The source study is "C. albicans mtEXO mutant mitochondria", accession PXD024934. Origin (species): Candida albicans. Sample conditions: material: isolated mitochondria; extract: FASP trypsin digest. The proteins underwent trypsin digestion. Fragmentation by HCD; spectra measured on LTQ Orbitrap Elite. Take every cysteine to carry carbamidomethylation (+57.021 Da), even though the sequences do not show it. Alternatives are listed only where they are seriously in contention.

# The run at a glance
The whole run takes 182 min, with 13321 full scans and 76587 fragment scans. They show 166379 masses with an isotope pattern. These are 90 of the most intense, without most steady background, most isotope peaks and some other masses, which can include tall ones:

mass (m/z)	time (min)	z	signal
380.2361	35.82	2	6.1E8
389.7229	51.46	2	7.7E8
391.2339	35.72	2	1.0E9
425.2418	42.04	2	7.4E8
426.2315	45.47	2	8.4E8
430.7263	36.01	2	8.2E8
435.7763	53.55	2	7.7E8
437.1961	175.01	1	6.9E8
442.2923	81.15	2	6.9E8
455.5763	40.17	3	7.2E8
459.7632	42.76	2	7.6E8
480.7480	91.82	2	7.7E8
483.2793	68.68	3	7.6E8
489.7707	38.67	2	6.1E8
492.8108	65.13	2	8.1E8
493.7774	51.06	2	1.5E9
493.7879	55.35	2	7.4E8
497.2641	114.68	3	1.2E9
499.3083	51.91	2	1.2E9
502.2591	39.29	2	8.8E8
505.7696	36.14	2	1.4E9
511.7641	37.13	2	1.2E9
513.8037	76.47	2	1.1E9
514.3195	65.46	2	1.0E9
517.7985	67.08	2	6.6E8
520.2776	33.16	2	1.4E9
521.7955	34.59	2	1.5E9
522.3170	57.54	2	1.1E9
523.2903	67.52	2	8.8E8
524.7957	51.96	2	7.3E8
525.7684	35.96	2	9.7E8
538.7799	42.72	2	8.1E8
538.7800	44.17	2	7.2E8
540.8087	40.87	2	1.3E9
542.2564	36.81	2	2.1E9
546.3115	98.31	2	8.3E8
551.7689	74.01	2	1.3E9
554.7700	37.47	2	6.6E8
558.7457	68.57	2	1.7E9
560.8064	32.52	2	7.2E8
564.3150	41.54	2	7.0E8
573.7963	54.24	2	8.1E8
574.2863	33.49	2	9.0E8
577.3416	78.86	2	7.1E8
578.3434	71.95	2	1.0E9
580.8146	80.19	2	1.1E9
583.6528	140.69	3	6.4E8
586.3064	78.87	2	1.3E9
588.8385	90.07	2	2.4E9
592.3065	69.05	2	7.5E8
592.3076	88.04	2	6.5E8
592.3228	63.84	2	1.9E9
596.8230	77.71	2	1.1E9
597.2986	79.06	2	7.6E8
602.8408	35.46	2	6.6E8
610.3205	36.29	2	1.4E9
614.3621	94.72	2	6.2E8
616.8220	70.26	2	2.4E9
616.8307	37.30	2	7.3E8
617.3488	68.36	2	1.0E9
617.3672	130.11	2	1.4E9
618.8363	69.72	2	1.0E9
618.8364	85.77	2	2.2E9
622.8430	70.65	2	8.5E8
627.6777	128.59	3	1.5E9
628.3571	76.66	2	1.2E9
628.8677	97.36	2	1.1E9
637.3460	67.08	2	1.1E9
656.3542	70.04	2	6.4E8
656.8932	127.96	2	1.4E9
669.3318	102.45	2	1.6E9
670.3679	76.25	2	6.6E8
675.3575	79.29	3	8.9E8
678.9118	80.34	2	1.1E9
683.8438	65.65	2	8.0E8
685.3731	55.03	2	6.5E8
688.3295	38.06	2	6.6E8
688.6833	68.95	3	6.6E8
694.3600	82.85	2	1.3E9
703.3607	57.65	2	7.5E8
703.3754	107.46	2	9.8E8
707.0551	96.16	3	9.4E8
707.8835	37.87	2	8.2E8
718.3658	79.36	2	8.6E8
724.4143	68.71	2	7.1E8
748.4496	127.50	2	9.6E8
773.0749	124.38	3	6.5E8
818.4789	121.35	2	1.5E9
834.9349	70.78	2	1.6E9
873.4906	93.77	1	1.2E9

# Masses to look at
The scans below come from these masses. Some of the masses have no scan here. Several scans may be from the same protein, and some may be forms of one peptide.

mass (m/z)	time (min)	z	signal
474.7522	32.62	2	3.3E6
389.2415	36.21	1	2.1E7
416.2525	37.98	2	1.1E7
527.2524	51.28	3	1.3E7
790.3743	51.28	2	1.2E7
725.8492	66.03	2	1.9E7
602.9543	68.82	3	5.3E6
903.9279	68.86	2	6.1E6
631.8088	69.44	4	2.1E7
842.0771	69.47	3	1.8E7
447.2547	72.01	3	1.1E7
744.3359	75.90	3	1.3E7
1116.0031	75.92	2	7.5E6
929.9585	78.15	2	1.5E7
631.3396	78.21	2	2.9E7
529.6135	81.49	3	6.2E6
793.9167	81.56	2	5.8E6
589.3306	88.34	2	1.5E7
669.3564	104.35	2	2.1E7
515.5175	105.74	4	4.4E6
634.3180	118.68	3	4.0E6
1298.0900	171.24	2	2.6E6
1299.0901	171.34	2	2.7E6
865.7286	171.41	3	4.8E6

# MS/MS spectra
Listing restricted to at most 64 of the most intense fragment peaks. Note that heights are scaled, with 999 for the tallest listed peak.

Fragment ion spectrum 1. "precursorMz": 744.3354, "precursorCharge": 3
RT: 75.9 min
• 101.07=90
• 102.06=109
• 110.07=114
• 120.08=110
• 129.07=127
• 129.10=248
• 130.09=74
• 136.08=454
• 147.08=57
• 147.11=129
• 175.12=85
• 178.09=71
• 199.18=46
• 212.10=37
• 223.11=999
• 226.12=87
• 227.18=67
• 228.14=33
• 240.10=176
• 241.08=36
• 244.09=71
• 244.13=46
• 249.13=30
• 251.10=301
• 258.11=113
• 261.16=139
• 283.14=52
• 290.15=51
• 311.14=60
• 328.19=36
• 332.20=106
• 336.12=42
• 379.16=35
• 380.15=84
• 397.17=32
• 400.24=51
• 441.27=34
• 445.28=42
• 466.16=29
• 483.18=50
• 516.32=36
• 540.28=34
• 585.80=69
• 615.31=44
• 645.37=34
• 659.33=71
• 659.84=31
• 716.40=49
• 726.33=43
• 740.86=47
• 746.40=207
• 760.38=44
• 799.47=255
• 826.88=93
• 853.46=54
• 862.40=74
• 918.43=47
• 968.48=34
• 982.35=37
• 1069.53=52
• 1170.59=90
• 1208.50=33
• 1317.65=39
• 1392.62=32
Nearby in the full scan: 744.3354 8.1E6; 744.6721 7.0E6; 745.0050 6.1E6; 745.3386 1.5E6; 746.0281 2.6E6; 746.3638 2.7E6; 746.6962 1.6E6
Putative peptide: SYEQAGDYFTTDHAEALANK
P(correct): 99%
Also possible: none
Protein: Uncharacterized protein (CAALFM_CR01350CA, Q5A9E7)
Explained peaks:
• 101.07=90 = imm Q
• 102.06=109 = imm E
• 110.07=114 = imm H
• 120.08=110 = imm F
• 129.07=127 = internal AG
• 129.10=248 = y1-H2O
• 130.09=74 = y1-NH3
• 136.08=454 = imm Y
• 147.08=57 = ?
• 147.11=129 = y1
• 175.12=85 = ?
• 178.09=71 = ?
• 199.18=46 = ?
• 212.10=37 = ?
• 223.11=999 = a2
• 226.12=87 = ?
• 227.18=67 = ?
• 228.14=33 = ?
• 240.10=176 = internal EQ-H2O
• 241.08=36 = ?
• 244.09=71 = internal AGD
• 244.13=46 = y2-NH3
• 249.13=30 = internal FT
• 251.10=301 = b2
• 258.11=113 = internal EQ
• 261.16=139 = y2
• 283.14=52 = internal YF-CO
• 290.15=51 = ?
• 311.14=60 = internal YF
• 328.19=36 = ?
• 332.20=106 = y3
• 336.12=42 = internal GDY
• 379.16=35 = ?
• 380.15=84 = b3
• 397.17=32 = ?
• 400.24=51 = ?
• 441.27=34 = ?
• 445.28=42 = y4
• 466.16=29 = ?
• 483.18=50 = ?
• 516.32=36 = y5
• 540.28=34 = ?
• 585.80=69 = y11²⁺
• 615.31=44 = ?
• 645.37=34 = y6
• 659.33=71 = y12²⁺
• 659.84=31 = ?
• 716.40=49 = y7
• 726.33=43 = ?
• 740.86=47 = y13²⁺
• 746.40=207 = ?
• 760.38=44 = ?
• 799.47=255 = ?
• 826.88=93 = y15²⁺
• 853.46=54 = y8
• 862.40=74 = y16²⁺
• 918.43=47 = ?
• 968.48=34 = y9
• 982.35=37 = ?
• 1069.53=52 = y10
• 1170.59=90 = y11
• 1208.50=33 = ?
• 1317.65=39 = y12
• 1392.62=32 = ?

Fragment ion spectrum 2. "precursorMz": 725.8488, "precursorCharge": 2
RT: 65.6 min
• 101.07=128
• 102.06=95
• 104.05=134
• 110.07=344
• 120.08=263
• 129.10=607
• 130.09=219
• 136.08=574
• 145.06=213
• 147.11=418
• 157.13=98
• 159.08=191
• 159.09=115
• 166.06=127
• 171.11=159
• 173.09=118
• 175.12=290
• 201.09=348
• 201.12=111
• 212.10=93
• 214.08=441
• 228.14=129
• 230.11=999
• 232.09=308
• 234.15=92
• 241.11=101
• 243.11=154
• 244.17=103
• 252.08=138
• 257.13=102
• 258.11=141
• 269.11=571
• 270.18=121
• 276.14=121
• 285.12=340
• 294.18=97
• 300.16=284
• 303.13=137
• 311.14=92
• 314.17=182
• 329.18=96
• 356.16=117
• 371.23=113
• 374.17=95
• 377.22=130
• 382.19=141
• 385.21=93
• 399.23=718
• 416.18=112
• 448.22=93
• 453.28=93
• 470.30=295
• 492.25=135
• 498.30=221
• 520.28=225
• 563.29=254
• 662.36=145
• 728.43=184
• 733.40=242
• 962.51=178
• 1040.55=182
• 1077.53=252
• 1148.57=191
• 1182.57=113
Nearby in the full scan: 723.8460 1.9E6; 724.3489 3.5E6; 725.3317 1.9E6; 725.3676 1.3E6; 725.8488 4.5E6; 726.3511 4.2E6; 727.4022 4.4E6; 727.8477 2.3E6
Putative peptide: SGSAADTQAVADMVK
P(correct): 99%
Also possible: none
Protein: Proteasome subunit beta (PRE3, A0A1D8PK85)
Explained peaks:
• 101.07=128 = imm Q
• 102.06=95 = ?
• 104.05=134 = imm M
• 110.07=344 = ?
• 120.08=263 = ?
• 129.10=607 = y1-H2O
• 130.09=219 = y1-NH3
• 136.08=574 = ?
• 145.06=213 = b2
• 147.11=418 = y1
• 157.13=98 = ?
• 159.08=191 = ?
• 159.09=115 = ?
• 166.06=127 = ?
• 171.11=159 = ?
• 173.09=118 = ?
• 175.12=290 = ?
• 201.09=348 = ?
• 201.12=111 = ?
• 212.10=93 = internal SAA-H2O
• 214.08=441 = b3-H2O
• 228.14=129 = ?
• 230.11=999 = internal SAA
• 232.09=308 = b3
• 234.15=92 = ?
• 241.11=101 = ?
• 243.11=154 = ?
• 244.17=103 = ?
• 252.08=138 = ?
• 257.13=102 = ?
• 258.11=141 = internal AAD
• 269.11=571 = ?
• 270.18=121 = ?
• 276.14=121 = ?
• 285.12=340 = b4-H2O
• 294.18=97 = ?
• 300.16=284 = ?
• 303.13=137 = b4
• 311.14=92 = ?
• 314.17=182 = ?
• 329.18=96 = ?
• 356.16=117 = b5-H2O
• 371.23=113 = ?
• 374.17=95 = b5
• 377.22=130 = y3
• 382.19=141 = ?
• 385.21=93 = ?
• 399.23=718 = ?
• 416.18=112 = internal ADTQ
• 448.22=93 = ?
• 453.28=93 = ?
• 470.30=295 = ?
• 492.25=135 = y4
• 498.30=221 = ?
• 520.28=225 = ?
• 563.29=254 = y5
• 662.36=145 = y6
• 728.43=184 = ?
• 733.40=242 = y7
• 962.51=178 = y9
• 1040.55=182 = ?
• 1077.53=252 = y10
• 1148.57=191 = y11
• 1182.57=113 = ?

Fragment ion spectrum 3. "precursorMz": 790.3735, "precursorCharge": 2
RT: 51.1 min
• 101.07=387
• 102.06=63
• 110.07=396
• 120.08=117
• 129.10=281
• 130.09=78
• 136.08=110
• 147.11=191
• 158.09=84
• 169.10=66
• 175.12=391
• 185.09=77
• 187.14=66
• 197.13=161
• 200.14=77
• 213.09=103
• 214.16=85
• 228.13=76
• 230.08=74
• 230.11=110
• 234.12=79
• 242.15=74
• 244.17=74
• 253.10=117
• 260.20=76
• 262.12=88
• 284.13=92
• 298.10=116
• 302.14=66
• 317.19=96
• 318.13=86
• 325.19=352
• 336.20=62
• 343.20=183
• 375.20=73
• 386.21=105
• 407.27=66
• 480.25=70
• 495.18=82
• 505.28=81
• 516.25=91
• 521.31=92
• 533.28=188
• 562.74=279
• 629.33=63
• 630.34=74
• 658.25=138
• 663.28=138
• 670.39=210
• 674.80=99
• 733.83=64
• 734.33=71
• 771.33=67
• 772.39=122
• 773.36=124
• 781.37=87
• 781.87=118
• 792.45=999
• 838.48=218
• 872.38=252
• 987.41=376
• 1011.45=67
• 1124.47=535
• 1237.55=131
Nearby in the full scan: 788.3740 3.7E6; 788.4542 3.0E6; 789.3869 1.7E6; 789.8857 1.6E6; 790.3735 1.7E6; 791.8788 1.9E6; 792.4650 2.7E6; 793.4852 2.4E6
Putative peptide: LTQIHDTIYCCR
P(correct): 99%
Also possible: none
Protein: Proteasome subunit beta (PRE3, A0A1D8PK85)
Explained peaks:
• 101.07=387 = imm Q
• 102.06=63 = ?
• 110.07=396 = imm H
• 120.08=117 = ?
• 129.10=281 = ?
• 130.09=78 = ?
• 136.08=110 = imm Y
• 147.11=191 = ?
• 158.09=84 = y1-NH3
• 169.10=66 = ?
• 175.12=391 = y1
• 185.09=77 = ?
• 187.14=66 = a2
• 197.13=161 = b2-H2O
• 200.14=77 = ?
• 213.09=103 = ?
• 214.16=85 = internal QI-CO
• 228.13=76 = ?
• 230.08=74 = ?
• 230.11=110 = internal TQ
• 234.12=79 = ?
• 242.15=74 = internal QI
• 244.17=74 = ?
• 253.10=117 = internal HD
• 260.20=76 = ?
• 262.12=88 = ?
• 284.13=92 = ?
• 298.10=116 = ?
• 302.14=66 = ?
• 317.19=96 = ?
• 318.13=86 = y2-NH3
• 325.19=352 = b3-H2O
• 336.20=62 = ?
• 343.20=183 = b3
• 375.20=73 = ?
• 386.21=105 = ?
• 407.27=66 = ?
• 480.25=70 = ?
• 495.18=82 = y3
• 505.28=81 = ?
• 516.25=91 = ?
• 521.31=92 = ?
• 533.28=188 = ?
• 562.74=279 = y8²⁺
• 629.33=63 = ?
• 630.34=74 = ?
• 658.25=138 = y4
• 663.28=138 = ?
• 670.39=210 = ?
• 674.80=99 = y10-NH3²⁺
• 733.83=64 = y11²⁺
• 734.33=71 = y11²⁺+i
• 771.33=67 = y5
• 772.39=122 = ?
• 773.36=124 = ?
• 781.37=87 = parent-H2O²⁺
• 781.87=118 = parent-NH3²⁺
• 792.45=999 = ?
• 838.48=218 = ?
• 872.38=252 = y6
• 987.41=376 = y7
• 1011.45=67 = ?
• 1124.47=535 = y8
• 1237.55=131 = y9

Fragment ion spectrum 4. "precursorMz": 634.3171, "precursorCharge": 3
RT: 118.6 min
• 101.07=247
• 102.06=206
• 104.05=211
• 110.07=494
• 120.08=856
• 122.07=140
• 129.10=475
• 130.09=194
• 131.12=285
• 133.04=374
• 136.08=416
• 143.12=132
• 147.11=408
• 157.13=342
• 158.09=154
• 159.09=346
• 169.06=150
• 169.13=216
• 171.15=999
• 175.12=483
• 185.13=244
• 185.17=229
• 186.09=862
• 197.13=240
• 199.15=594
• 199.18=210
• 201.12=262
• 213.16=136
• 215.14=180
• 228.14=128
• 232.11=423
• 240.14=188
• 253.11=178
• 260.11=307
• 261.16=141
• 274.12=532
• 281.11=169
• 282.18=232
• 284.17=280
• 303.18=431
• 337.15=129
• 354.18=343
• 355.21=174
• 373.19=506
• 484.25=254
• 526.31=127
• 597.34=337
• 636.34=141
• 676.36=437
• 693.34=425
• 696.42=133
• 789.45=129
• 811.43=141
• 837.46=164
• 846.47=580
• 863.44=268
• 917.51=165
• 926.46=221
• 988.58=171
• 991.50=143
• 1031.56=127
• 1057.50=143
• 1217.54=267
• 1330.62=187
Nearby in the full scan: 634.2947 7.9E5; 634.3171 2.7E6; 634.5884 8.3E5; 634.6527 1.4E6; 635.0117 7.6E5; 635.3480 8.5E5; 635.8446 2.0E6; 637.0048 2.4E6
Putative peptide: VVLCVLCMDDVIEAHK
P(correct): 99%
Also possible: none
Protein: Uncharacterized protein (CAALFM_CR01350CA, Q5A9E7)
Explained peaks:
• 101.07=247 = ?
• 102.06=206 = imm E
• 104.05=211 = imm M
• 110.07=494 = imm H
• 120.08=856 = ?
• 122.07=140 = ?
• 129.10=475 = y1-H2O
• 130.09=194 = y1-NH3
• 131.12=285 = ?
• 133.04=374 = imm C(cam)
• 136.08=416 = ?
• 143.12=132 = ?
• 147.11=408 = y1
• 157.13=342 = ?
• 158.09=154 = ?
• 159.09=346 = ?
• 169.06=150 = ?
• 169.13=216 = ?
• 171.15=999 = a2
• 175.12=483 = ?
• 185.13=244 = ?
• 185.17=229 = ?
• 186.09=862 = ?
• 197.13=240 = ?
• 199.15=594 = b2
• 199.18=210 = ?
• 201.12=262 = ?
• 213.16=136 = ?
• 215.14=180 = ?
• 228.14=128 = ?
• 232.11=423 = ?
• 240.14=188 = ?
• 253.11=178 = ?
• 260.11=307 = ?
• 261.16=141 = ?
• 274.12=532 = ?
• 281.11=169 = ?
• 282.18=232 = ?
• 284.17=280 = y2
• 303.18=431 = ?
• 337.15=129 = ?
• 354.18=343 = ?
• 355.21=174 = y3
• 373.19=506 = internal VLC
• 484.25=254 = y4
• 526.31=127 = ?
• 597.34=337 = y5
• 636.34=141 = ?
• 676.36=437 = ?
• 693.34=425 = ?
• 696.42=133 = ?
• 789.45=129 = ?
• 811.43=141 = y7
• 837.46=164 = ?
• 846.47=580 = ?
• 863.44=268 = ?
• 917.51=165 = ?
• 926.46=221 = y8
• 988.58=171 = ?
• 991.50=143 = ?
• 1031.56=127 = ?
• 1057.50=143 = y9
• 1217.54=267 = y10
• 1330.62=187 = y11

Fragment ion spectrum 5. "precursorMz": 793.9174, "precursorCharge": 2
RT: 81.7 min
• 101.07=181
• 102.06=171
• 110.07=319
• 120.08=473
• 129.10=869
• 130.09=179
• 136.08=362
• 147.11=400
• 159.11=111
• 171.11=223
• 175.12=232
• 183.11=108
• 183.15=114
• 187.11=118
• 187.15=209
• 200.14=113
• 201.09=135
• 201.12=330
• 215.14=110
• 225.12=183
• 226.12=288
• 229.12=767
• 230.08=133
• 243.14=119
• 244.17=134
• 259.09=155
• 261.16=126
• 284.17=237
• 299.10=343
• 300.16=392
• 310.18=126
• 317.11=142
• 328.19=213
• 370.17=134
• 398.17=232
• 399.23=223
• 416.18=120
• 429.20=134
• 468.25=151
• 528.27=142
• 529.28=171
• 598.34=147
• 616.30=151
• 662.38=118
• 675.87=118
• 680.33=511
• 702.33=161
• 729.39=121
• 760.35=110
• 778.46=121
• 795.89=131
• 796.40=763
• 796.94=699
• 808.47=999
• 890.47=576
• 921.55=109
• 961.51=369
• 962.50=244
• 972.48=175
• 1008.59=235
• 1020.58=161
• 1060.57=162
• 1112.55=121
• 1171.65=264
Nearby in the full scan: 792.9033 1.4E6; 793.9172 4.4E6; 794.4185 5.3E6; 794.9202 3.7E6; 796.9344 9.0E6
Putative peptide: N[Deamidated]GGSVYSIPIGGSIHK
P(correct): 95%
Also possible: none
Protein: Proteasome subunit beta (PRE3, A0A1D8PK85)
Explained peaks:
• 101.07=181 = ?
• 102.06=171 = ?
• 110.07=319 = imm H
• 120.08=473 = ?
• 129.10=869 = y1-H2O
• 130.09=179 = y1-NH3
• 136.08=362 = imm Y
• 147.11=400 = y1
• 159.11=111 = ?
• 171.11=223 = ?
• 175.12=232 = ?
• 183.11=108 = ?
• 183.15=114 = ?
• 187.11=118 = ?
• 187.15=209 = ?
• 200.14=113 = ?
• 201.09=135 = ?
• 201.12=330 = ?
• 215.14=110 = ?
• 225.12=183 = ?
• 226.12=288 = ?
• 229.12=767 = ?
• 230.08=133 = b3
• 243.14=119 = ?
• 244.17=134 = ?
• 259.09=155 = ?
• 261.16=126 = ?
• 284.17=237 = y2
• 299.10=343 = b4-H2O
• 300.16=392 = ?
• 310.18=126 = ?
• 317.11=142 = b4
• 328.19=213 = ?
• 370.17=134 = ?
• 398.17=232 = b5-H2O
• 399.23=223 = ?
• 416.18=120 = b5
• 429.20=134 = ?
• 468.25=151 = ?
• 528.27=142 = ?
• 529.28=171 = ?
• 598.34=147 = y6
• 616.30=151 = ?
• 662.38=118 = ?
• 675.87=118 = ?
• 680.33=511 = ?
• 702.33=161 = ?
• 729.39=121 = ?
• 760.35=110 = ?
• 778.46=121 = ?
• 795.89=131 = ?
• 796.40=763 = ?
• 796.94=699 = ?
• 808.47=999 = y8
• 890.47=576 = ?
• 921.55=109 = y9
• 961.51=369 = ?
• 962.50=244 = ?
• 972.48=175 = b10-NH3
• 1008.59=235 = y10
• 1020.58=161 = ?
• 1060.57=162 = ?
• 1112.55=121 = ?
• 1171.65=264 = y11

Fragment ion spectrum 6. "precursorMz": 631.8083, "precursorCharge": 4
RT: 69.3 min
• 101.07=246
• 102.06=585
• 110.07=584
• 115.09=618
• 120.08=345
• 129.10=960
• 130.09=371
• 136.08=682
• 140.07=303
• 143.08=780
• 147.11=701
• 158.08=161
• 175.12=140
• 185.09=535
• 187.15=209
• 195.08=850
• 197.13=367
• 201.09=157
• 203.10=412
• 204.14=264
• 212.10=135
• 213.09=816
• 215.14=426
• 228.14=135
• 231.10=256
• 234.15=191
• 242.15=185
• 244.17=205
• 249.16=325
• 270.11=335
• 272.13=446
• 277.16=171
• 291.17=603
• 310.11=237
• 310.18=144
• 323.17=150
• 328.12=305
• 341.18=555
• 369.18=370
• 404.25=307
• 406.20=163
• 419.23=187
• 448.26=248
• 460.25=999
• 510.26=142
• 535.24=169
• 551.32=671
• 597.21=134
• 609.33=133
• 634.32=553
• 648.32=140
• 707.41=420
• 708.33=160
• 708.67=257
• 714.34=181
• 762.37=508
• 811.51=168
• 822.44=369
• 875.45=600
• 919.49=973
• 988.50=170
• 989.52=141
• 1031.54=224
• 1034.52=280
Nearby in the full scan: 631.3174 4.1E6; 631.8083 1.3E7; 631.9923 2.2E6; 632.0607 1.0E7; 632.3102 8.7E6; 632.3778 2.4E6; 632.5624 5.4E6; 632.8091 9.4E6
Putative peptide: AAEIQESLGNHNDTANHLVEAYK
P(correct): 90%
Also possible: none
Protein: Uncharacterized protein (CAALFM_CR01350CA, Q5A9E7)
Explained peaks:
• 101.07=246 = imm Q
• 102.06=585 = imm E
• 110.07=584 = imm H
• 115.09=618 = a2
• 120.08=345 = ?
• 129.10=960 = y1-H2O
• 130.09=371 = y1-NH3
• 136.08=682 = imm Y
• 140.07=303 = ?
• 143.08=780 = b2
• 147.11=701 = y1
• 158.08=161 = ?
• 175.12=140 = ?
• 185.09=535 = ?
• 187.15=209 = ?
• 195.08=850 = ?
• 197.13=367 = ?
• 201.09=157 = ?
• 203.10=412 = ?
• 204.14=264 = ?
• 212.10=135 = ?
• 213.09=816 = ?
• 215.14=426 = ?
• 228.14=135 = ?
• 231.10=256 = ?
• 234.15=191 = ?
• 242.15=185 = ?
• 244.17=205 = ?
• 249.16=325 = ?
• 270.11=335 = ?
• 272.13=446 = b3
• 277.16=171 = ?
• 291.17=603 = ?
• 310.11=237 = ?
• 310.18=144 = y2
• 323.17=150 = ?
• 328.12=305 = ?
• 341.18=555 = ?
• 369.18=370 = ?
• 404.25=307 = ?
• 406.20=163 = ?
• 419.23=187 = ?
• 448.26=248 = ?
• 460.25=999 = ?
• 510.26=142 = y4
• 535.24=169 = ?
• 551.32=671 = ?
• 597.21=134 = ?
• 609.33=133 = y5
• 634.32=553 = ?
• 648.32=140 = ?
• 707.41=420 = ?
• 708.33=160 = ?
• 708.67=257 = ?
• 714.34=181 = ?
• 762.37=508 = ?
• 811.51=168 = ?
• 822.44=369 = ?
• 875.45=600 = ?
• 919.49=973 = ?
• 988.50=170 = ?
• 989.52=141 = ?
• 1031.54=224 = ?
• 1034.52=280 = ?
Apparently also in the isolation window: ETDPDGVFLSGK (2+, m/z 632.81): y2 204.14, b2 231.10, y3 291.17, y4 404.25, y5 551.32, y7 707.41, y8 822.44, y9 919.49, y10 1034.52

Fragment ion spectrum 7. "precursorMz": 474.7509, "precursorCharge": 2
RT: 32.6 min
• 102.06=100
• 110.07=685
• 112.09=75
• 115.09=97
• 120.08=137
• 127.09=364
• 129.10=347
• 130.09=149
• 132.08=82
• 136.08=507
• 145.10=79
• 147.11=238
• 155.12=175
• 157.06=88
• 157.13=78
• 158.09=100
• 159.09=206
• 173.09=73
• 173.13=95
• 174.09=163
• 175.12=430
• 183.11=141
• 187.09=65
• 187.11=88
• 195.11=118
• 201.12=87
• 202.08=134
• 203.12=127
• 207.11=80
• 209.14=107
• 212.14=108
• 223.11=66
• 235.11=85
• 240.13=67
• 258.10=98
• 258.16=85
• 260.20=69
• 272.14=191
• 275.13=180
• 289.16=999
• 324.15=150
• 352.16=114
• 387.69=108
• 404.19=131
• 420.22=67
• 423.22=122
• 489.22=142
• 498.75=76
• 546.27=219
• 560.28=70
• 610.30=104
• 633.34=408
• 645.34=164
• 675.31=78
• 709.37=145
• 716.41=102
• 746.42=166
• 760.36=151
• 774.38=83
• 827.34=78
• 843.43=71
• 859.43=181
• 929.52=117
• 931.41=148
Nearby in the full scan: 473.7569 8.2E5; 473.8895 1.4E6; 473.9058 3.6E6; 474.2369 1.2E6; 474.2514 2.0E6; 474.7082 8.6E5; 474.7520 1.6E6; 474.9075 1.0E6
Putative peptide: NSLGNSLSR via the M+1 peak
P(correct): 45%
Also possible: none
Protein: Uncharacterized protein (CAALFM_CR01350CA, Q5A9E7), if the peptide is right
Explained peaks:
• 102.06=100 = ?
• 110.07=685 = ?
• 112.09=75 = imm R-NH3
• 115.09=97 = ?
• 120.08=137 = ?
• 127.09=364 = ?
• 129.10=347 = ?
• 130.09=149 = ?
• 132.08=82 = ?
• 136.08=507 = ?
• 145.10=79 = ?
• 147.11=238 = ?
• 155.12=175 = ?
• 157.06=88 = ?
• 157.13=78 = ?
• 158.09=100 = y1-NH3
• 159.09=206 = ?
• 173.09=73 = ?
• 173.13=95 = ?
• 174.09=163 = a2
• 175.12=430 = y1
• 183.11=141 = ?
• 187.09=65 = ?
• 187.11=88 = ?
• 195.11=118 = ?
• 201.12=87 = ?
• 202.08=134 = b2
• 203.12=127 = ?
• 207.11=80 = ?
• 209.14=107 = ?
• 212.14=108 = ?
• 223.11=66 = ?
• 235.11=85 = ?
• 240.13=67 = ?
• 258.10=98 = ?
• 258.16=85 = ?
• 260.20=69 = ?
• 272.14=191 = ?
• 275.13=180 = ?
• 289.16=999 = ?
• 324.15=150 = ?
• 352.16=114 = ?
• 387.69=108 = ?
• 404.19=131 = ?
• 420.22=67 = ?
• 423.22=122 = ?
• 489.22=142 = ?
• 498.75=76 = ?
• 546.27=219 = ?
• 560.28=70 = ?
• 610.30=104 = ?
• 633.34=408 = y6
• 645.34=164 = ?
• 675.31=78 = ?
• 709.37=145 = ?
• 716.41=102 = ?
• 746.42=166 = y7
• 760.36=151 = ?
• 774.38=83 = ?
• 827.34=78 = ?
• 843.43=71 = ?
• 859.43=181 = ?
• 929.52=117 = ?
• 931.41=148 = ?

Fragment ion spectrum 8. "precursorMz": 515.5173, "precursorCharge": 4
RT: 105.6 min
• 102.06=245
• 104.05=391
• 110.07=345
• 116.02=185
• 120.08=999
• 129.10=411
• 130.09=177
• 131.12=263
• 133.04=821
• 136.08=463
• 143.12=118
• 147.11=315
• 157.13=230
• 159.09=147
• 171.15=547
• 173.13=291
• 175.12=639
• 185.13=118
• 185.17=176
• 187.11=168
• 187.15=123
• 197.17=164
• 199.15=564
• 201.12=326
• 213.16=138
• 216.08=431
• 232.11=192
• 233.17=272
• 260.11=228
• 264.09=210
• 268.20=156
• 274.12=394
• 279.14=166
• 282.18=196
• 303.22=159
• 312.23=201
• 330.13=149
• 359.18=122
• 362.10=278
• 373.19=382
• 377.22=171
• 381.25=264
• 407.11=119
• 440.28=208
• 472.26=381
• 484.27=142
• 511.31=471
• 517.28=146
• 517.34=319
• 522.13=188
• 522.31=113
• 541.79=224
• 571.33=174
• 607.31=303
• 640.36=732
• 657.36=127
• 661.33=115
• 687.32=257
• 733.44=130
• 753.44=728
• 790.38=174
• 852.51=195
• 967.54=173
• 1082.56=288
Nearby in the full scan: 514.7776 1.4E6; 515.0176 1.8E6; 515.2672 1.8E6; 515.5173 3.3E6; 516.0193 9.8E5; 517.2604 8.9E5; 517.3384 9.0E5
Putative peptide: VVLCVLCMDDVIEAHKR via the M+2 peak
P(correct): 99%
Also possible: none
Protein: Uncharacterized protein (CAALFM_CR01350CA, Q5A9E7)
Explained peaks:
• 102.06=245 = imm E
• 104.05=391 = imm M
• 110.07=345 = imm H
• 116.02=185 = ?
• 120.08=999 = ?
• 129.10=411 = ?
• 130.09=177 = ?
• 131.12=263 = ?
• 133.04=821 = imm C(cam)
• 136.08=463 = ?
• 143.12=118 = ?
• 147.11=315 = ?
• 157.13=230 = ?
• 159.09=147 = ?
• 171.15=547 = a2
• 173.13=291 = ?
• 175.12=639 = y1
• 185.13=118 = ?
• 185.17=176 = internal VL-CO
• 187.11=168 = ?
• 187.15=123 = ?
• 197.17=164 = ?
• 199.15=564 = b2
• 201.12=326 = ?
• 213.16=138 = internal VL
• 216.08=431 = ?
• 232.11=192 = internal CV-CO
• 233.17=272 = ?
• 260.11=228 = internal CV
• 264.09=210 = ?
• 268.20=156 = ?
• 274.12=394 = internal LC
• 279.14=166 = ?
• 282.18=196 = ?
• 303.22=159 = y2
• 312.23=201 = b3
• 330.13=149 = internal DDV
• 359.18=122 = ?
• 362.10=278 = internal MDD
• 373.19=382 = internal VLC
• 377.22=171 = y6²⁺
• 381.25=264 = ?
• 407.11=119 = internal CMD
• 440.28=208 = y3
• 472.26=381 = b4
• 484.27=142 = y8²⁺
• 511.31=471 = y4
• 517.28=146 = ?
• 517.34=319 = ?
• 522.13=188 = internal CMDD
• 522.31=113 = ?
• 541.79=224 = y9²⁺
• 571.33=174 = b5
• 607.31=303 = y10²⁺
• 640.36=732 = y5
• 657.36=127 = ?
• 661.33=115 = ?
• 687.32=257 = y11²⁺
• 733.44=130 = ?
• 753.44=728 = y6
• 790.38=174 = ?
• 852.51=195 = y7
• 967.54=173 = y8
• 1082.56=288 = y9

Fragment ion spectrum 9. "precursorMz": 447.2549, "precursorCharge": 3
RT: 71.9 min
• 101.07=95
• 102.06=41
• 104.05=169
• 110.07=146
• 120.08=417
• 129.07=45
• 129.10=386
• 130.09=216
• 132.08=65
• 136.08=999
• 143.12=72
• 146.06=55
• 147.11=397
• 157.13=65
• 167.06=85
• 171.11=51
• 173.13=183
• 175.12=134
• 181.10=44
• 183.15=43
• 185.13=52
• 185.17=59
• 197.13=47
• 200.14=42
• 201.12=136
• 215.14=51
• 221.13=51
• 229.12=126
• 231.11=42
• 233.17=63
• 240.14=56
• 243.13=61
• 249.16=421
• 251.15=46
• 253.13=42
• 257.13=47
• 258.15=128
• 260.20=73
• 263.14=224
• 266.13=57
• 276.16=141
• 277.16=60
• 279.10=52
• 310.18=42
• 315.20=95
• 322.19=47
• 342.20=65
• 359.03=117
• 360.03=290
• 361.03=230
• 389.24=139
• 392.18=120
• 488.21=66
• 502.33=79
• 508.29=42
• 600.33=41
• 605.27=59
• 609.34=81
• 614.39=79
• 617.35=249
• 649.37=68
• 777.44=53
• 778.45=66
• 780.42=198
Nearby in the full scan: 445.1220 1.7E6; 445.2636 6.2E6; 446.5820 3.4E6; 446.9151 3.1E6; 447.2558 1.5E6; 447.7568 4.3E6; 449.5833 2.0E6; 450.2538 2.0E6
Putative peptide: KDFNLAGAQFVK via the M+2 peak
P(correct): 20%
Also possible: QVLYGDKQFLK via the M+1 peak [5%]
The fragments do not clearly separate these candidates.
Protein: Uncharacterized protein (CAALFM_CR01350CA, Q5A9E7), if the peptide is right
Explained peaks for the first candidate:
• 101.07=95 = imm Q
• 102.06=41 = ?
• 104.05=169 = ?
• 110.07=146 = ?
• 120.08=417 = imm F
• 129.07=45 = ?
• 129.10=386 = y1-H2O
• 130.09=216 = y1-NH3
• 132.08=65 = ?
• 136.08=999 = ?
• 143.12=72 = ?
• 146.06=55 = ?
• 147.11=397 = y1
• 157.13=65 = ?
• 167.06=85 = ?
• 171.11=51 = ?
• 173.13=183 = ?
• 175.12=134 = ?
• 181.10=44 = ?
• 183.15=43 = ?
• 185.13=52 = ?
• 185.17=59 = ?
• 197.13=47 = y3²⁺
• 200.14=42 = ?
• 201.12=136 = ?
• 215.14=51 = ?
• 221.13=51 = ?
• 229.12=126 = ?
• 231.11=42 = ?
• 233.17=63 = ?
• 240.14=56 = ?
• 243.13=61 = ?
• 249.16=421 = ?
• 251.15=46 = ?
• 253.13=42 = ?
• 257.13=47 = ?
• 258.15=128 = ?
• 260.20=73 = ?
• 263.14=224 = ?
• 266.13=57 = ?
• 276.16=141 = ?
• 277.16=60 = ?
• 279.10=52 = ?
• 310.18=42 = ?
• 315.20=95 = ?
• 322.19=47 = ?
• 342.20=65 = ?
• 359.03=117 = ?
• 360.03=290 = ?
• 361.03=230 = ?
• 389.24=139 = ?
• 392.18=120 = ?
• 488.21=66 = b4-NH3
• 502.33=79 = ?
• 508.29=42 = ?
• 600.33=41 = b5-H2O
• 605.27=59 = ?
• 609.34=81 = ?
• 614.39=79 = ?
• 617.35=249 = ?
• 649.37=68 = y6
• 777.44=53 = ?
• 778.45=66 = ?
• 780.42=198 = ?

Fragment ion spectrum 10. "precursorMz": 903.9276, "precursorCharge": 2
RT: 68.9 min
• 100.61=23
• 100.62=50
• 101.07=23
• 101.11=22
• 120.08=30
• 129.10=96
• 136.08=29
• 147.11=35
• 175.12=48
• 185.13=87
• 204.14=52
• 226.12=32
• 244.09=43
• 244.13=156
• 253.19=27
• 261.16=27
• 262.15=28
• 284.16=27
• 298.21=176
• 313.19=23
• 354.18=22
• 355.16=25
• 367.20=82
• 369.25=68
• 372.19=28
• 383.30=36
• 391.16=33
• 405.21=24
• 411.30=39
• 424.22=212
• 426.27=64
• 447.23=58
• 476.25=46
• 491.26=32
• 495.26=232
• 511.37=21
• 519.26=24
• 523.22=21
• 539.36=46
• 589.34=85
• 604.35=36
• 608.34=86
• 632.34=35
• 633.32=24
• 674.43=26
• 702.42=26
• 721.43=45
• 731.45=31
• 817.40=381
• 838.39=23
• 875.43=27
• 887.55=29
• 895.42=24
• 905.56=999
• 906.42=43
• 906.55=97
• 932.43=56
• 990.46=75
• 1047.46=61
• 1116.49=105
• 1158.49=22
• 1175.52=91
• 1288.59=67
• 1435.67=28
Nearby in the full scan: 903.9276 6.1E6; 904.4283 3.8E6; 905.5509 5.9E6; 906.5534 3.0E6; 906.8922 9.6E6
Putative peptide: KDQFLQDDPSWGQSR
P(correct): 99%
Also possible: none
Protein: Uncharacterized protein (CAALFM_CR01350CA, Q5A9E7)
Explained peaks:
• 100.61=23 = ?
• 100.62=50 = ?
• 101.07=23 = imm Q
• 101.11=22 = a1
• 120.08=30 = imm F
• 129.10=96 = ?
• 136.08=29 = ?
• 147.11=35 = ?
• 175.12=48 = y1
• 185.13=87 = ?
• 204.14=52 = ?
• 226.12=32 = b2-H2O
• 244.09=43 = ?
• 244.13=156 = b2
• 253.19=27 = ?
• 261.16=27 = ?
• 262.15=28 = y2
• 284.16=27 = ?
• 298.21=176 = ?
• 313.19=23 = ?
• 354.18=22 = b3-H2O
• 355.16=25 = b3-NH3
• 367.20=82 = ?
• 369.25=68 = ?
• 372.19=28 = b3
• 383.30=36 = ?
• 391.16=33 = ?
• 405.21=24 = ?
• 411.30=39 = ?
• 424.22=212 = ?
• 426.27=64 = ?
• 447.23=58 = y4
• 476.25=46 = ?
• 491.26=32 = a4
• 495.26=232 = ?
• 511.37=21 = ?
• 519.26=24 = b4
• 523.22=21 = ?
• 539.36=46 = ?
• 589.34=85 = ?
• 604.35=36 = a5
• 608.34=86 = ?
• 632.34=35 = b5
• 633.32=24 = y5
• 674.43=26 = ?
• 702.42=26 = ?
• 721.43=45 = ?
• 731.45=31 = ?
• 817.40=381 = y7
• 838.39=23 = ?
• 875.43=27 = b7
• 887.55=29 = ?
• 895.42=24 = parent-NH3²⁺
• 905.56=999 = ?
• 906.42=43 = ?
• 906.55=97 = ?
• 932.43=56 = y8
• 990.46=75 = b8
• 1047.46=61 = y9
• 1116.49=105 = ?
• 1158.49=22 = y10-NH3
• 1175.52=91 = y10
• 1288.59=67 = y11
• 1435.67=28 = y12

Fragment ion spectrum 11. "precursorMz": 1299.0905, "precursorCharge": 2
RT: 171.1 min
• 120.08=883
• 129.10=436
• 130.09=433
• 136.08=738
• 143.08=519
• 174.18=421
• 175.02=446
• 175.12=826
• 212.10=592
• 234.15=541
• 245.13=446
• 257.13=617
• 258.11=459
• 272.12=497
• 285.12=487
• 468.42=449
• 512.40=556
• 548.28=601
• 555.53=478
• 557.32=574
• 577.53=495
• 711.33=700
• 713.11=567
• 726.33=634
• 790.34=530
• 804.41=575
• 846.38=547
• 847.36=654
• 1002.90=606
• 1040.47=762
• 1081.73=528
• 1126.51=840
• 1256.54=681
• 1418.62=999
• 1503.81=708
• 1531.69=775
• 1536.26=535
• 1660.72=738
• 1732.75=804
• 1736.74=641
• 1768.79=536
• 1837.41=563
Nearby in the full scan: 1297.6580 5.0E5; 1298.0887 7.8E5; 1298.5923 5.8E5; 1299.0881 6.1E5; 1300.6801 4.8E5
Putative peptide: AANFTMDLAELYESVNDYENASK via the M+2 peak
P(correct): 90%
Also possible: none
Protein: Uncharacterized protein (CAALFM_CR01350CA, Q5A9E7)
Explained peaks:
• 120.08=883 = imm F
• 129.10=436 = y1-H2O
• 130.09=433 = y1-NH3
• 136.08=738 = imm Y
• 143.08=519 = b2
• 174.18=421 = ?
• 175.02=446 = ?
• 175.12=826 = ?
• 212.10=592 = ?
• 234.15=541 = y2
• 245.13=446 = ?
• 257.13=617 = b3
• 258.11=459 = ?
• 272.12=497 = ?
• 285.12=487 = ?
• 468.42=449 = ?
• 512.40=556 = ?
• 548.28=601 = y5
• 555.53=478 = ?
• 557.32=574 = ?
• 577.53=495 = ?
• 711.33=700 = y6
• 713.11=567 = ?
• 726.33=634 = ?
• 790.34=530 = ?
• 804.41=575 = ?
• 846.38=547 = b8-H2O
• 847.36=654 = b8-NH3
• 1002.90=606 = ?
• 1040.47=762 = ?
• 1081.73=528 = ?
• 1126.51=840 = y10
• 1256.54=681 = ?
• 1418.62=999 = y12
• 1503.81=708 = ?
• 1531.69=775 = y13
• 1536.26=535 = ?
• 1660.72=738 = y14
• 1732.75=804 = ?
• 1736.74=641 = ?
• 1768.79=536 = ?
• 1837.41=563 = ?

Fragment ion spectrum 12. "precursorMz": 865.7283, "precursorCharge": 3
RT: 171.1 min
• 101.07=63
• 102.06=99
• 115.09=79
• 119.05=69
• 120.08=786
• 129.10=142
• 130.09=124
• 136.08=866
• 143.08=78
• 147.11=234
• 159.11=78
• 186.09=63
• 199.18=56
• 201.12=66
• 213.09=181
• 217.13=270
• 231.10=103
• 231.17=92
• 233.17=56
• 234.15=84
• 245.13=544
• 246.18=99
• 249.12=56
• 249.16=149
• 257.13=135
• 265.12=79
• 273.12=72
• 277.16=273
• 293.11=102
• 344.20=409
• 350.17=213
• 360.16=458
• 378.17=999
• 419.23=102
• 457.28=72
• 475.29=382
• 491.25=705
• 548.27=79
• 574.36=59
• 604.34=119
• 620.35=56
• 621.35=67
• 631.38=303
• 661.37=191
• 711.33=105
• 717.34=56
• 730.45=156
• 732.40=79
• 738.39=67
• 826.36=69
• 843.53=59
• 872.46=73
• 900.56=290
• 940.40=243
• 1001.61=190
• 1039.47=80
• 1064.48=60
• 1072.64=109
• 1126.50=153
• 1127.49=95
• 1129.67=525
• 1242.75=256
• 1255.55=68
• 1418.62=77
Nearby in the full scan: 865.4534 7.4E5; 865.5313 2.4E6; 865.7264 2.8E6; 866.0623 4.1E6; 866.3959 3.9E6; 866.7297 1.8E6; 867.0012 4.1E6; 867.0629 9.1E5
Putative peptide: AANFTMDLAELYESVNDYENASK
P(correct): 99%
Also possible: none
Protein: Uncharacterized protein (CAALFM_CR01350CA, Q5A9E7)
Explained peaks:
• 101.07=63 = ?
• 102.06=99 = imm E
• 115.09=79 = a2
• 119.05=69 = ?
• 120.08=786 = imm F
• 129.10=142 = y1-H2O
• 130.09=124 = y1-NH3
• 136.08=866 = imm Y
• 143.08=78 = b2
• 147.11=234 = y1
• 159.11=78 = ?
• 186.09=63 = ?
• 199.18=56 = ?
• 201.12=66 = ?
• 213.09=181 = ?
• 217.13=270 = ?
• 231.10=103 = ?
• 231.17=92 = ?
• 233.17=56 = ?
• 234.15=84 = y2
• 245.13=544 = ?
• 246.18=99 = ?
• 249.12=56 = ?
• 249.16=149 = ?
• 257.13=135 = b3
• 265.12=79 = ?
• 273.12=72 = internal NAS
• 277.16=273 = ?
• 293.11=102 = ?
• 344.20=409 = ?
• 350.17=213 = ?
• 360.16=458 = ?
• 378.17=999 = ?
• 419.23=102 = y4
• 457.28=72 = ?
• 475.29=382 = ?
• 491.25=705 = ?
• 548.27=79 = y5
• 574.36=59 = ?
• 604.34=119 = ?
• 620.35=56 = ?
• 621.35=67 = ?
• 631.38=303 = ?
• 661.37=191 = ?
• 711.33=105 = y6
• 717.34=56 = ?
• 730.45=156 = ?
• 732.40=79 = ?
• 738.39=67 = ?
• 826.36=69 = y7
• 843.53=59 = ?
• 872.46=73 = ?
• 900.56=290 = ?
• 940.40=243 = y8
• 1001.61=190 = ?
• 1039.47=80 = y9
• 1064.48=60 = b10
• 1072.64=109 = ?
• 1126.50=153 = y10
• 1127.49=95 = ?
• 1129.67=525 = ?
• 1242.75=256 = ?
• 1255.55=68 = y11
• 1418.62=77 = y12

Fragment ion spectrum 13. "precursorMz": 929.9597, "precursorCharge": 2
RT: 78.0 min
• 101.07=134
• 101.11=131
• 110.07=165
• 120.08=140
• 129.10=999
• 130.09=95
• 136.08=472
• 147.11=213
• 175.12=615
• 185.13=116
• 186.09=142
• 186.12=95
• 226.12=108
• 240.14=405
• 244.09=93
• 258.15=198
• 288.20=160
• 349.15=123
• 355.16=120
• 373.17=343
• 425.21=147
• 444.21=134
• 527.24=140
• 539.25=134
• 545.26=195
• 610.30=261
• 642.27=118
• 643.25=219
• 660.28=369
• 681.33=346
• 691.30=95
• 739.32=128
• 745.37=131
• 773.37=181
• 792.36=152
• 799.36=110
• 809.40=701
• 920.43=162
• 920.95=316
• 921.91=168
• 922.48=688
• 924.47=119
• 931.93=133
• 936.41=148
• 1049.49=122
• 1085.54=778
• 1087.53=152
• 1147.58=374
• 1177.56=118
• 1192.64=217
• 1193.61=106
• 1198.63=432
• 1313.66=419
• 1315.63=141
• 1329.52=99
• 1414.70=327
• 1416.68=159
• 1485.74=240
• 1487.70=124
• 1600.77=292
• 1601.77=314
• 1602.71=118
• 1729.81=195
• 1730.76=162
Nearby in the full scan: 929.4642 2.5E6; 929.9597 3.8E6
Putative peptide: KEDATDLYIQAANSYR via the M+1 peak
P(correct): 99%
Also possible: none
Protein: Uncharacterized protein (CAALFM_CR01350CA, Q5A9E7)
Explained peaks:
• 101.07=134 = imm Q
• 101.11=131 = a1
• 110.07=165 = ?
• 120.08=140 = ?
• 129.10=999 = ?
• 130.09=95 = ?
• 136.08=472 = imm Y
• 147.11=213 = ?
• 175.12=615 = y1
• 185.13=116 = ?
• 186.09=142 = internal AN
• 186.12=95 = ?
• 226.12=108 = ?
• 240.14=405 = b2-H2O
• 244.09=93 = ?
• 258.15=198 = b2
• 288.20=160 = ?
• 349.15=123 = ?
• 355.16=120 = b3-H2O
• 373.17=343 = b3
• 425.21=147 = y3
• 444.21=134 = b4
• 527.24=140 = b5-H2O
• 539.25=134 = y4
• 545.26=195 = b5
• 610.30=261 = y5
• 642.27=118 = b6-H2O
• 643.25=219 = b6-NH3
• 660.28=369 = b6
• 681.33=346 = y6
• 691.30=95 = ?
• 739.32=128 = ?
• 745.37=131 = a7
• 773.37=181 = b7
• 792.36=152 = y7-NH3
• 799.36=110 = ?
• 809.40=701 = y7
• 920.43=162 = ?
• 920.95=316 = parent-NH3²⁺
• 921.91=168 = ?
• 922.48=688 = y8
• 924.47=119 = ?
• 931.93=133 = ?
• 936.41=148 = ?
• 1049.49=122 = ?
• 1085.54=778 = y9
• 1087.53=152 = ?
• 1147.58=374 = ?
• 1177.56=118 = b10
• 1192.64=217 = ?
• 1193.61=106 = ?
• 1198.63=432 = y10
• 1313.66=419 = y11
• 1315.63=141 = ?
• 1329.52=99 = ?
• 1414.70=327 = y12
• 1416.68=159 = b13-NH3
• 1485.74=240 = y13
• 1487.70=124 = ?
• 1600.77=292 = y14
• 1601.77=314 = y14+i
• 1602.71=118 = ?
• 1729.81=195 = y15
• 1730.76=162 = ?

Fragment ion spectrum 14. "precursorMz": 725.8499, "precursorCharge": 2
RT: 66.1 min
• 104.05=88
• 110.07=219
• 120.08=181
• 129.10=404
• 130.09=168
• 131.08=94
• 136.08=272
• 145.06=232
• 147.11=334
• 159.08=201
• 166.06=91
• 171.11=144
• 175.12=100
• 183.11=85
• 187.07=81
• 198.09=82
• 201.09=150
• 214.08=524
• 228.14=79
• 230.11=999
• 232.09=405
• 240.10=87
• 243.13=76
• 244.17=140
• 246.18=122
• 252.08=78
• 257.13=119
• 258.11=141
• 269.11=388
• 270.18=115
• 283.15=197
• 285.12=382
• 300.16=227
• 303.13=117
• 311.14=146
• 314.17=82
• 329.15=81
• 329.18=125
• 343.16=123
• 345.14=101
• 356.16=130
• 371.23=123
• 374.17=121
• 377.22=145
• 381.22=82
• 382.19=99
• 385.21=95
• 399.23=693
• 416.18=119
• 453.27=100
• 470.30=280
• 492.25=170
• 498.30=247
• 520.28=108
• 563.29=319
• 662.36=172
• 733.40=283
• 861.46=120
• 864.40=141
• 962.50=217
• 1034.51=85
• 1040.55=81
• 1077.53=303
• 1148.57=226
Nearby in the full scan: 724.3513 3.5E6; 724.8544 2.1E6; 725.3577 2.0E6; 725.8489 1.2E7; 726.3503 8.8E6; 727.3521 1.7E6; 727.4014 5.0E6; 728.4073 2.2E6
Same precursor as scan 2. Recurring here: that scan's y3, y4, y5, y6, y7, y9, y10 and y11.
Putative peptide: SGSAADTQAVADMVK
P(correct): 99%
Also possible: none
Protein: Proteasome subunit beta (PRE3, A0A1D8PK85)
Explained peaks:
• 104.05=88 = imm M
• 110.07=219 = ?
• 120.08=181 = ?
• 129.10=404 = y1-H2O
• 130.09=168 = y1-NH3
• 131.08=94 = ?
• 136.08=272 = ?
• 145.06=232 = b2
• 147.11=334 = y1
• 159.08=201 = ?
• 166.06=91 = ?
• 171.11=144 = ?
• 175.12=100 = ?
• 183.11=85 = ?
• 187.07=81 = ?
• 198.09=82 = ?
• 201.09=150 = ?
• 214.08=524 = b3-H2O
• 228.14=79 = ?
• 230.11=999 = internal SAA
• 232.09=405 = b3
• 240.10=87 = ?
• 243.13=76 = ?
• 244.17=140 = ?
• 246.18=122 = y2
• 252.08=78 = ?
• 257.13=119 = ?
• 258.11=141 = internal AAD
• 269.11=388 = ?
• 270.18=115 = ?
• 283.15=197 = ?
• 285.12=382 = b4-H2O
• 300.16=227 = ?
• 303.13=117 = b4
• 311.14=146 = ?
• 314.17=82 = ?
• 329.15=81 = ?
• 329.18=125 = ?
• 343.16=123 = ?
• 345.14=101 = internal DTQ
• 356.16=130 = b5-H2O
• 371.23=123 = ?
• 374.17=121 = b5
• 377.22=145 = y3
• 381.22=82 = ?
• 382.19=99 = ?
• 385.21=95 = ?
• 399.23=693 = ?
• 416.18=119 = internal ADTQ
• 453.27=100 = ?
• 470.30=280 = ?
• 492.25=170 = y4
• 498.30=247 = ?
• 520.28=108 = ?
• 563.29=319 = y5
• 662.36=172 = y6
• 733.40=283 = y7
• 861.46=120 = y8
• 864.40=141 = ?
• 962.50=217 = y9
• 1034.51=85 = ?
• 1040.55=81 = ?
• 1077.53=303 = y10
• 1148.57=226 = y11

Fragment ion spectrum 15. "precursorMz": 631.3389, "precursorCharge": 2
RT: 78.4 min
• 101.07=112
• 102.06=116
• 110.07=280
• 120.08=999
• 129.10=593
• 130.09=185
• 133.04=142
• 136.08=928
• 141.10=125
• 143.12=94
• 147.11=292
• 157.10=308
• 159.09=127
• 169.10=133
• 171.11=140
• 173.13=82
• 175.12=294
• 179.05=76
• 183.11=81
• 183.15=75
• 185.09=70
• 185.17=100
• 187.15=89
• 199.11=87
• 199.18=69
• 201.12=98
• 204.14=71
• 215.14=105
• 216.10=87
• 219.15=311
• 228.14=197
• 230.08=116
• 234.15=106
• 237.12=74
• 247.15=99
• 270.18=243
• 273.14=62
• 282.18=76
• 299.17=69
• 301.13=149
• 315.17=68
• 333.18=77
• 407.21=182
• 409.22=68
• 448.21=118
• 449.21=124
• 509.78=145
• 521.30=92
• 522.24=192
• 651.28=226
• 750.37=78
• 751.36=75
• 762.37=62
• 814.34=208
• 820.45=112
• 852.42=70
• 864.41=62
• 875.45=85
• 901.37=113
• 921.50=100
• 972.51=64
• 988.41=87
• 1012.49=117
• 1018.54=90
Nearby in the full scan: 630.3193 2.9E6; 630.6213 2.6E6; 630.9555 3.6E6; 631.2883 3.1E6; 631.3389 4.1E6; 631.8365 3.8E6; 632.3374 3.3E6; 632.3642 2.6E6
Putative peptide: GVSPTDAISSLSK
P(correct): 99%
Also possible: none
Protein: Uncharacterized protein (CAALFM_CR01350CA, Q5A9E7)
Explained peaks:
• 101.07=112 = ?
• 102.06=116 = ?
• 110.07=280 = ?
• 120.08=999 = ?
• 129.10=593 = a2
• 130.09=185 = y1-NH3
• 133.04=142 = ?
• 136.08=928 = ?
• 141.10=125 = ?
• 143.12=94 = ?
• 147.11=292 = y1
• 157.10=308 = b2
• 159.09=127 = ?
• 169.10=133 = ?
• 171.11=140 = ?
• 173.13=82 = ?
• 175.12=294 = ?
• 179.05=76 = ?
• 183.11=81 = ?
• 183.15=75 = ?
• 185.09=70 = ?
• 185.17=100 = ?
• 187.15=89 = ?
• 199.11=87 = ?
• 199.18=69 = ?
• 201.12=98 = ?
• 204.14=71 = ?
• 215.14=105 = ?
• 216.10=87 = ?
• 219.15=311 = ?
• 228.14=197 = ?
• 230.08=116 = ?
• 234.15=106 = y2
• 237.12=74 = ?
• 247.15=99 = ?
• 270.18=243 = ?
• 273.14=62 = ?
• 282.18=76 = ?
• 299.17=69 = ?
• 301.13=149 = ?
• 315.17=68 = ?
• 333.18=77 = ?
• 407.21=182 = ?
• 409.22=68 = ?
• 448.21=118 = ?
• 449.21=124 = ?
• 509.78=145 = y10²⁺
• 521.30=92 = y5
• 522.24=192 = ?
• 651.28=226 = ?
• 750.37=78 = ?
• 751.36=75 = ?
• 762.37=62 = ?
• 814.34=208 = ?
• 820.45=112 = y8
• 852.42=70 = ?
• 864.41=62 = ?
• 875.45=85 = ?
• 901.37=113 = ?
• 921.50=100 = y9
• 972.51=64 = ?
• 988.41=87 = ?
• 1012.49=117 = ?
• 1018.54=90 = y10

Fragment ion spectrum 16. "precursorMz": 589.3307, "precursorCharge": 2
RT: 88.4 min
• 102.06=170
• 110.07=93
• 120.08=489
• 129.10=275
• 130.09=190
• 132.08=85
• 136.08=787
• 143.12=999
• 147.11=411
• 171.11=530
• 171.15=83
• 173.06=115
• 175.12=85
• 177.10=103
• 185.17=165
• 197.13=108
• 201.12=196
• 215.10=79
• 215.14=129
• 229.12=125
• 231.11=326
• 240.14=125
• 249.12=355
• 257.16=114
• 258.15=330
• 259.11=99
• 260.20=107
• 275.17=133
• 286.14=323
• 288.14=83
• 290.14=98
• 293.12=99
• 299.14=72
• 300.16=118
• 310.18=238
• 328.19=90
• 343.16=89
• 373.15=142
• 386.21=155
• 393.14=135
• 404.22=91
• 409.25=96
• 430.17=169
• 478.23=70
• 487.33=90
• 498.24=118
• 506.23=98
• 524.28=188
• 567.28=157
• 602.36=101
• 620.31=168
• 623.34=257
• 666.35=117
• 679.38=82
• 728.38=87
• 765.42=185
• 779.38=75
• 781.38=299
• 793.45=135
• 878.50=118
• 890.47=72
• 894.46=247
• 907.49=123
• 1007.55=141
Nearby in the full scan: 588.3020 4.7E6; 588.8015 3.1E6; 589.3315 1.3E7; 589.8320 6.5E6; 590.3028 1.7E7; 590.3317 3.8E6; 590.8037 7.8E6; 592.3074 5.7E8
Putative peptide: AVELYDNIIK
P(correct): 99%
Also possible: none
Protein: Uncharacterized protein (CAALFM_CR01350CA, Q5A9E7)
Explained peaks:
• 102.06=170 = imm E
• 110.07=93 = ?
• 120.08=489 = ?
• 129.10=275 = y1-H2O
• 130.09=190 = y1-NH3
• 132.08=85 = ?
• 136.08=787 = imm Y
• 143.12=999 = a2
• 147.11=411 = y1
• 171.11=530 = b2
• 171.15=83 = ?
• 173.06=115 = ?
• 175.12=85 = ?
• 177.10=103 = ?
• 185.17=165 = ?
• 197.13=108 = ?
• 201.12=196 = ?
• 215.10=79 = ?
• 215.14=129 = ?
• 229.12=125 = ?
• 231.11=326 = ?
• 240.14=125 = ?
• 249.12=355 = ?
• 257.16=114 = ?
• 258.15=330 = ?
• 259.11=99 = ?
• 260.20=107 = y2
• 275.17=133 = ?
• 286.14=323 = ?
• 288.14=83 = ?
• 290.14=98 = ?
• 293.12=99 = ?
• 299.14=72 = ?
• 300.16=118 = b3
• 310.18=238 = ?
• 328.19=90 = ?
• 343.16=89 = internal DNI
• 373.15=142 = ?
• 386.21=155 = ?
• 393.14=135 = internal YDN
• 404.22=91 = ?
• 409.25=96 = ?
• 430.17=169 = ?
• 478.23=70 = ?
• 487.33=90 = y4
• 498.24=118 = ?
• 506.23=98 = internal LYDN
• 524.28=188 = ?
• 567.28=157 = ?
• 602.36=101 = ?
• 620.31=168 = ?
• 623.34=257 = ?
• 666.35=117 = ?
• 679.38=82 = ?
• 728.38=87 = ?
• 765.42=185 = y6
• 779.38=75 = ?
• 781.38=299 = ?
• 793.45=135 = ?
• 878.50=118 = y7
• 890.47=72 = ?
• 894.46=247 = ?
• 907.49=123 = ?
• 1007.55=141 = y8

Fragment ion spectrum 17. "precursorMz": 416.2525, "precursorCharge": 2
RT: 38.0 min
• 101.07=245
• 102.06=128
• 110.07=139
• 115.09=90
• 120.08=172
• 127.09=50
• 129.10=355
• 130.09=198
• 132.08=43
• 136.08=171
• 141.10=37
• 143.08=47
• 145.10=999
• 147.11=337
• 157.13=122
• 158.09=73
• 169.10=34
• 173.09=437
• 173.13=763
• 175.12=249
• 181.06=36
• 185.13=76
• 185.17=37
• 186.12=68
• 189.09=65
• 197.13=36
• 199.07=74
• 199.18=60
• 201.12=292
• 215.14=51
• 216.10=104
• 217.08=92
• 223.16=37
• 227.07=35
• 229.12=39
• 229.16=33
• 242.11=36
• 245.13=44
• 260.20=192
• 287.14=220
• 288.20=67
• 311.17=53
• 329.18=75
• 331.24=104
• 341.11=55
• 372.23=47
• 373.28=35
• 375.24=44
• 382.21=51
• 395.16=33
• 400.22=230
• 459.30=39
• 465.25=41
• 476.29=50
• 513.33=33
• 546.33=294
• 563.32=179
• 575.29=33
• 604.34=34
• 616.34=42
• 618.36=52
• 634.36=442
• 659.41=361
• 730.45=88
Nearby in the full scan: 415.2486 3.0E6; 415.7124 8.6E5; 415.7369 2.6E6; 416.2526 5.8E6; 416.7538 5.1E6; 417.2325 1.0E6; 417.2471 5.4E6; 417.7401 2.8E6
Putative peptide: TALSQAIK
P(correct): 99%
Also possible: none
Protein: Proteasome subunit beta (PRE3, A0A1D8PK85)
Explained peaks:
• 101.07=245 = imm Q
• 102.06=128 = ?
• 110.07=139 = ?
• 115.09=90 = ?
• 120.08=172 = ?
• 127.09=50 = ?
• 129.10=355 = y1-H2O
• 130.09=198 = y1-NH3
• 132.08=43 = ?
• 136.08=171 = ?
• 141.10=37 = ?
• 143.08=47 = ?
• 145.10=999 = a2
• 147.11=337 = y1
• 157.13=122 = ?
• 158.09=73 = ?
• 169.10=34 = ?
• 173.09=437 = b2
• 173.13=763 = ?
• 175.12=249 = ?
• 181.06=36 = ?
• 185.13=76 = ?
• 185.17=37 = ?
• 186.12=68 = ?
• 189.09=65 = ?
• 197.13=36 = ?
• 199.07=74 = ?
• 199.18=60 = ?
• 201.12=292 = ?
• 215.14=51 = ?
• 216.10=104 = ?
• 217.08=92 = ?
• 223.16=37 = ?
• 227.07=35 = ?
• 229.12=39 = ?
• 229.16=33 = ?
• 242.11=36 = ?
• 245.13=44 = ?
• 260.20=192 = y2
• 287.14=220 = internal SQA
• 288.20=67 = ?
• 311.17=53 = internal LSQ-H2O
• 329.18=75 = internal LSQ
• 331.24=104 = y3
• 341.11=55 = ?
• 372.23=47 = ?
• 373.28=35 = ?
• 375.24=44 = ?
• 382.21=51 = ?
• 395.16=33 = ?
• 400.22=230 = internal ALSQ
• 459.30=39 = y4
• 465.25=41 = ?
• 476.29=50 = ?
• 513.33=33 = ?
• 546.33=294 = y5
• 563.32=179 = ?
• 575.29=33 = ?
• 604.34=34 = ?
• 616.34=42 = ?
• 618.36=52 = ?
• 634.36=442 = ?
• 659.41=361 = y6
• 730.45=88 = y7

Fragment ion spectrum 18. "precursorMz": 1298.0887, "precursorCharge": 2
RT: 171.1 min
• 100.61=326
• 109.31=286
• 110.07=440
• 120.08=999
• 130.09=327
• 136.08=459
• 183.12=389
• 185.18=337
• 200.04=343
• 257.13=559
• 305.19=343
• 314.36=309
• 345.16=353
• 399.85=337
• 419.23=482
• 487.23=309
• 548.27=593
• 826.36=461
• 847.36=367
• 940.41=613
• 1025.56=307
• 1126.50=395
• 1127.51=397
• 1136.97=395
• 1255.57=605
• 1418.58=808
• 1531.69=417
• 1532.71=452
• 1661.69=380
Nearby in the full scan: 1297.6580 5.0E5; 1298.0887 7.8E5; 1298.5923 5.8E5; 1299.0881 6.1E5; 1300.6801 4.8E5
Same neutral mass as scan 12, at another charge and at about the same time. Recurring here: scan 12's b3, y4, y5, y7, y8, y10 and y11.
Putative peptide: AANFTMDLAELYESVNDYENASK
P(correct): 90%
Also possible: none
Protein: Uncharacterized protein (CAALFM_CR01350CA, Q5A9E7)
Explained peaks:
• 100.61=326 = ?
• 109.31=286 = ?
• 110.07=440 = ?
• 120.08=999 = imm F
• 130.09=327 = y1-NH3
• 136.08=459 = imm Y
• 183.12=389 = ?
• 185.18=337 = ?
• 200.04=343 = ?
• 257.13=559 = b3
• 305.19=343 = ?
• 314.36=309 = ?
• 345.16=353 = ?
• 399.85=337 = ?
• 419.23=482 = y4
• 487.23=309 = b5-H2O
• 548.27=593 = y5
• 826.36=461 = y7
• 847.36=367 = b8-NH3
• 940.41=613 = y8
• 1025.56=307 = ?
• 1126.50=395 = y10
• 1127.51=397 = y10+i
• 1136.97=395 = ?
• 1255.57=605 = y11
• 1418.58=808 = y12
• 1531.69=417 = y13
• 1532.71=452 = ?
• 1661.69=380 = ?

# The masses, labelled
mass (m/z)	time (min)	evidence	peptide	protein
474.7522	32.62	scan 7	NSLGNSLSR via the M+1 peak (only a guess)	Uncharacterized protein (Q5A9E7), if the peptide is right
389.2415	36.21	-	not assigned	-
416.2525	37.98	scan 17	TALSQAIK	PRE3
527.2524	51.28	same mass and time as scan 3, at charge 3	LTQIHDTIYCCR	PRE3
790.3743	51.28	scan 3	LTQIHDTIYCCR	PRE3
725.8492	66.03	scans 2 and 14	SGSAADTQAVADMVK	PRE3
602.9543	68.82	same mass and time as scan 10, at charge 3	KDQFLQDDPSWGQSR	Uncharacterized protein (Q5A9E7)
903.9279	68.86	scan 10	KDQFLQDDPSWGQSR	Uncharacterized protein (Q5A9E7)
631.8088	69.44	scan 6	AAEIQESLGNHNDTANHLVEAYK	Uncharacterized protein (Q5A9E7)
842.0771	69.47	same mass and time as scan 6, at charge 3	AAEIQESLGNHNDTANHLVEAYK	Uncharacterized protein (Q5A9E7)
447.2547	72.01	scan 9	KDFNLAGAQFVK via the M+2 peak (only a guess)	Uncharacterized protein (Q5A9E7), if the peptide is right
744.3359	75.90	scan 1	SYEQAGDYFTTDHAEALANK	Uncharacterized protein (Q5A9E7)
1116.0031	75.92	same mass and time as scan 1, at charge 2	SYEQAGDYFTTDHAEALANK	Uncharacterized protein (Q5A9E7)
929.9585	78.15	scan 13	KEDATDLYIQAANSYR via the M+1 peak	Uncharacterized protein (Q5A9E7)
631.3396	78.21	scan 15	GVSPTDAISSLSK	Uncharacterized protein (Q5A9E7)
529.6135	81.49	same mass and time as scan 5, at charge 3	N[Deamidated]GGSVYSIPIGGSIHK	PRE3
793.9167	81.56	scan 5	N[Deamidated]GGSVYSIPIGGSIHK	PRE3
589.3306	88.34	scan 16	AVELYDNIIK	Uncharacterized protein (Q5A9E7)
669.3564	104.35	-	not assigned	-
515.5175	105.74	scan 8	VVLCVLCMDDVIEAHKR via the M+2 peak	Uncharacterized protein (Q5A9E7)
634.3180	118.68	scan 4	VVLCVLCMDDVIEAHK	Uncharacterized protein (Q5A9E7)
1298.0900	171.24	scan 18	AANFTMDLAELYESVNDYENASK	Uncharacterized protein (Q5A9E7)
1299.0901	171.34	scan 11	AANFTMDLAELYESVNDYENASK via the M+2 peak	Uncharacterized protein (Q5A9E7)
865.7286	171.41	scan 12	AANFTMDLAELYESVNDYENASK	Uncharacterized protein (Q5A9E7)

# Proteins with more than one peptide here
- Scans 1, 4, 6, 8, 10, 11, 12, 13, 15, 16 and 18: 9 peptides of Uncharacterized protein (CAALFM_CR01350CA, Q5A9E7). These scans cover residues 34-49, 64-86, 90-102, 117-159, 177-186 and 205-236 of its 293 residues. Scans 7 and 9 may belong here too.
- Scans 2, 3, 5, 14 and 17: 4 peptides of Proteasome subunit beta (PRE3, A0A1D8PK85). These scans cover residues 53-79, 128-143 and 179-186 of its 214 residues.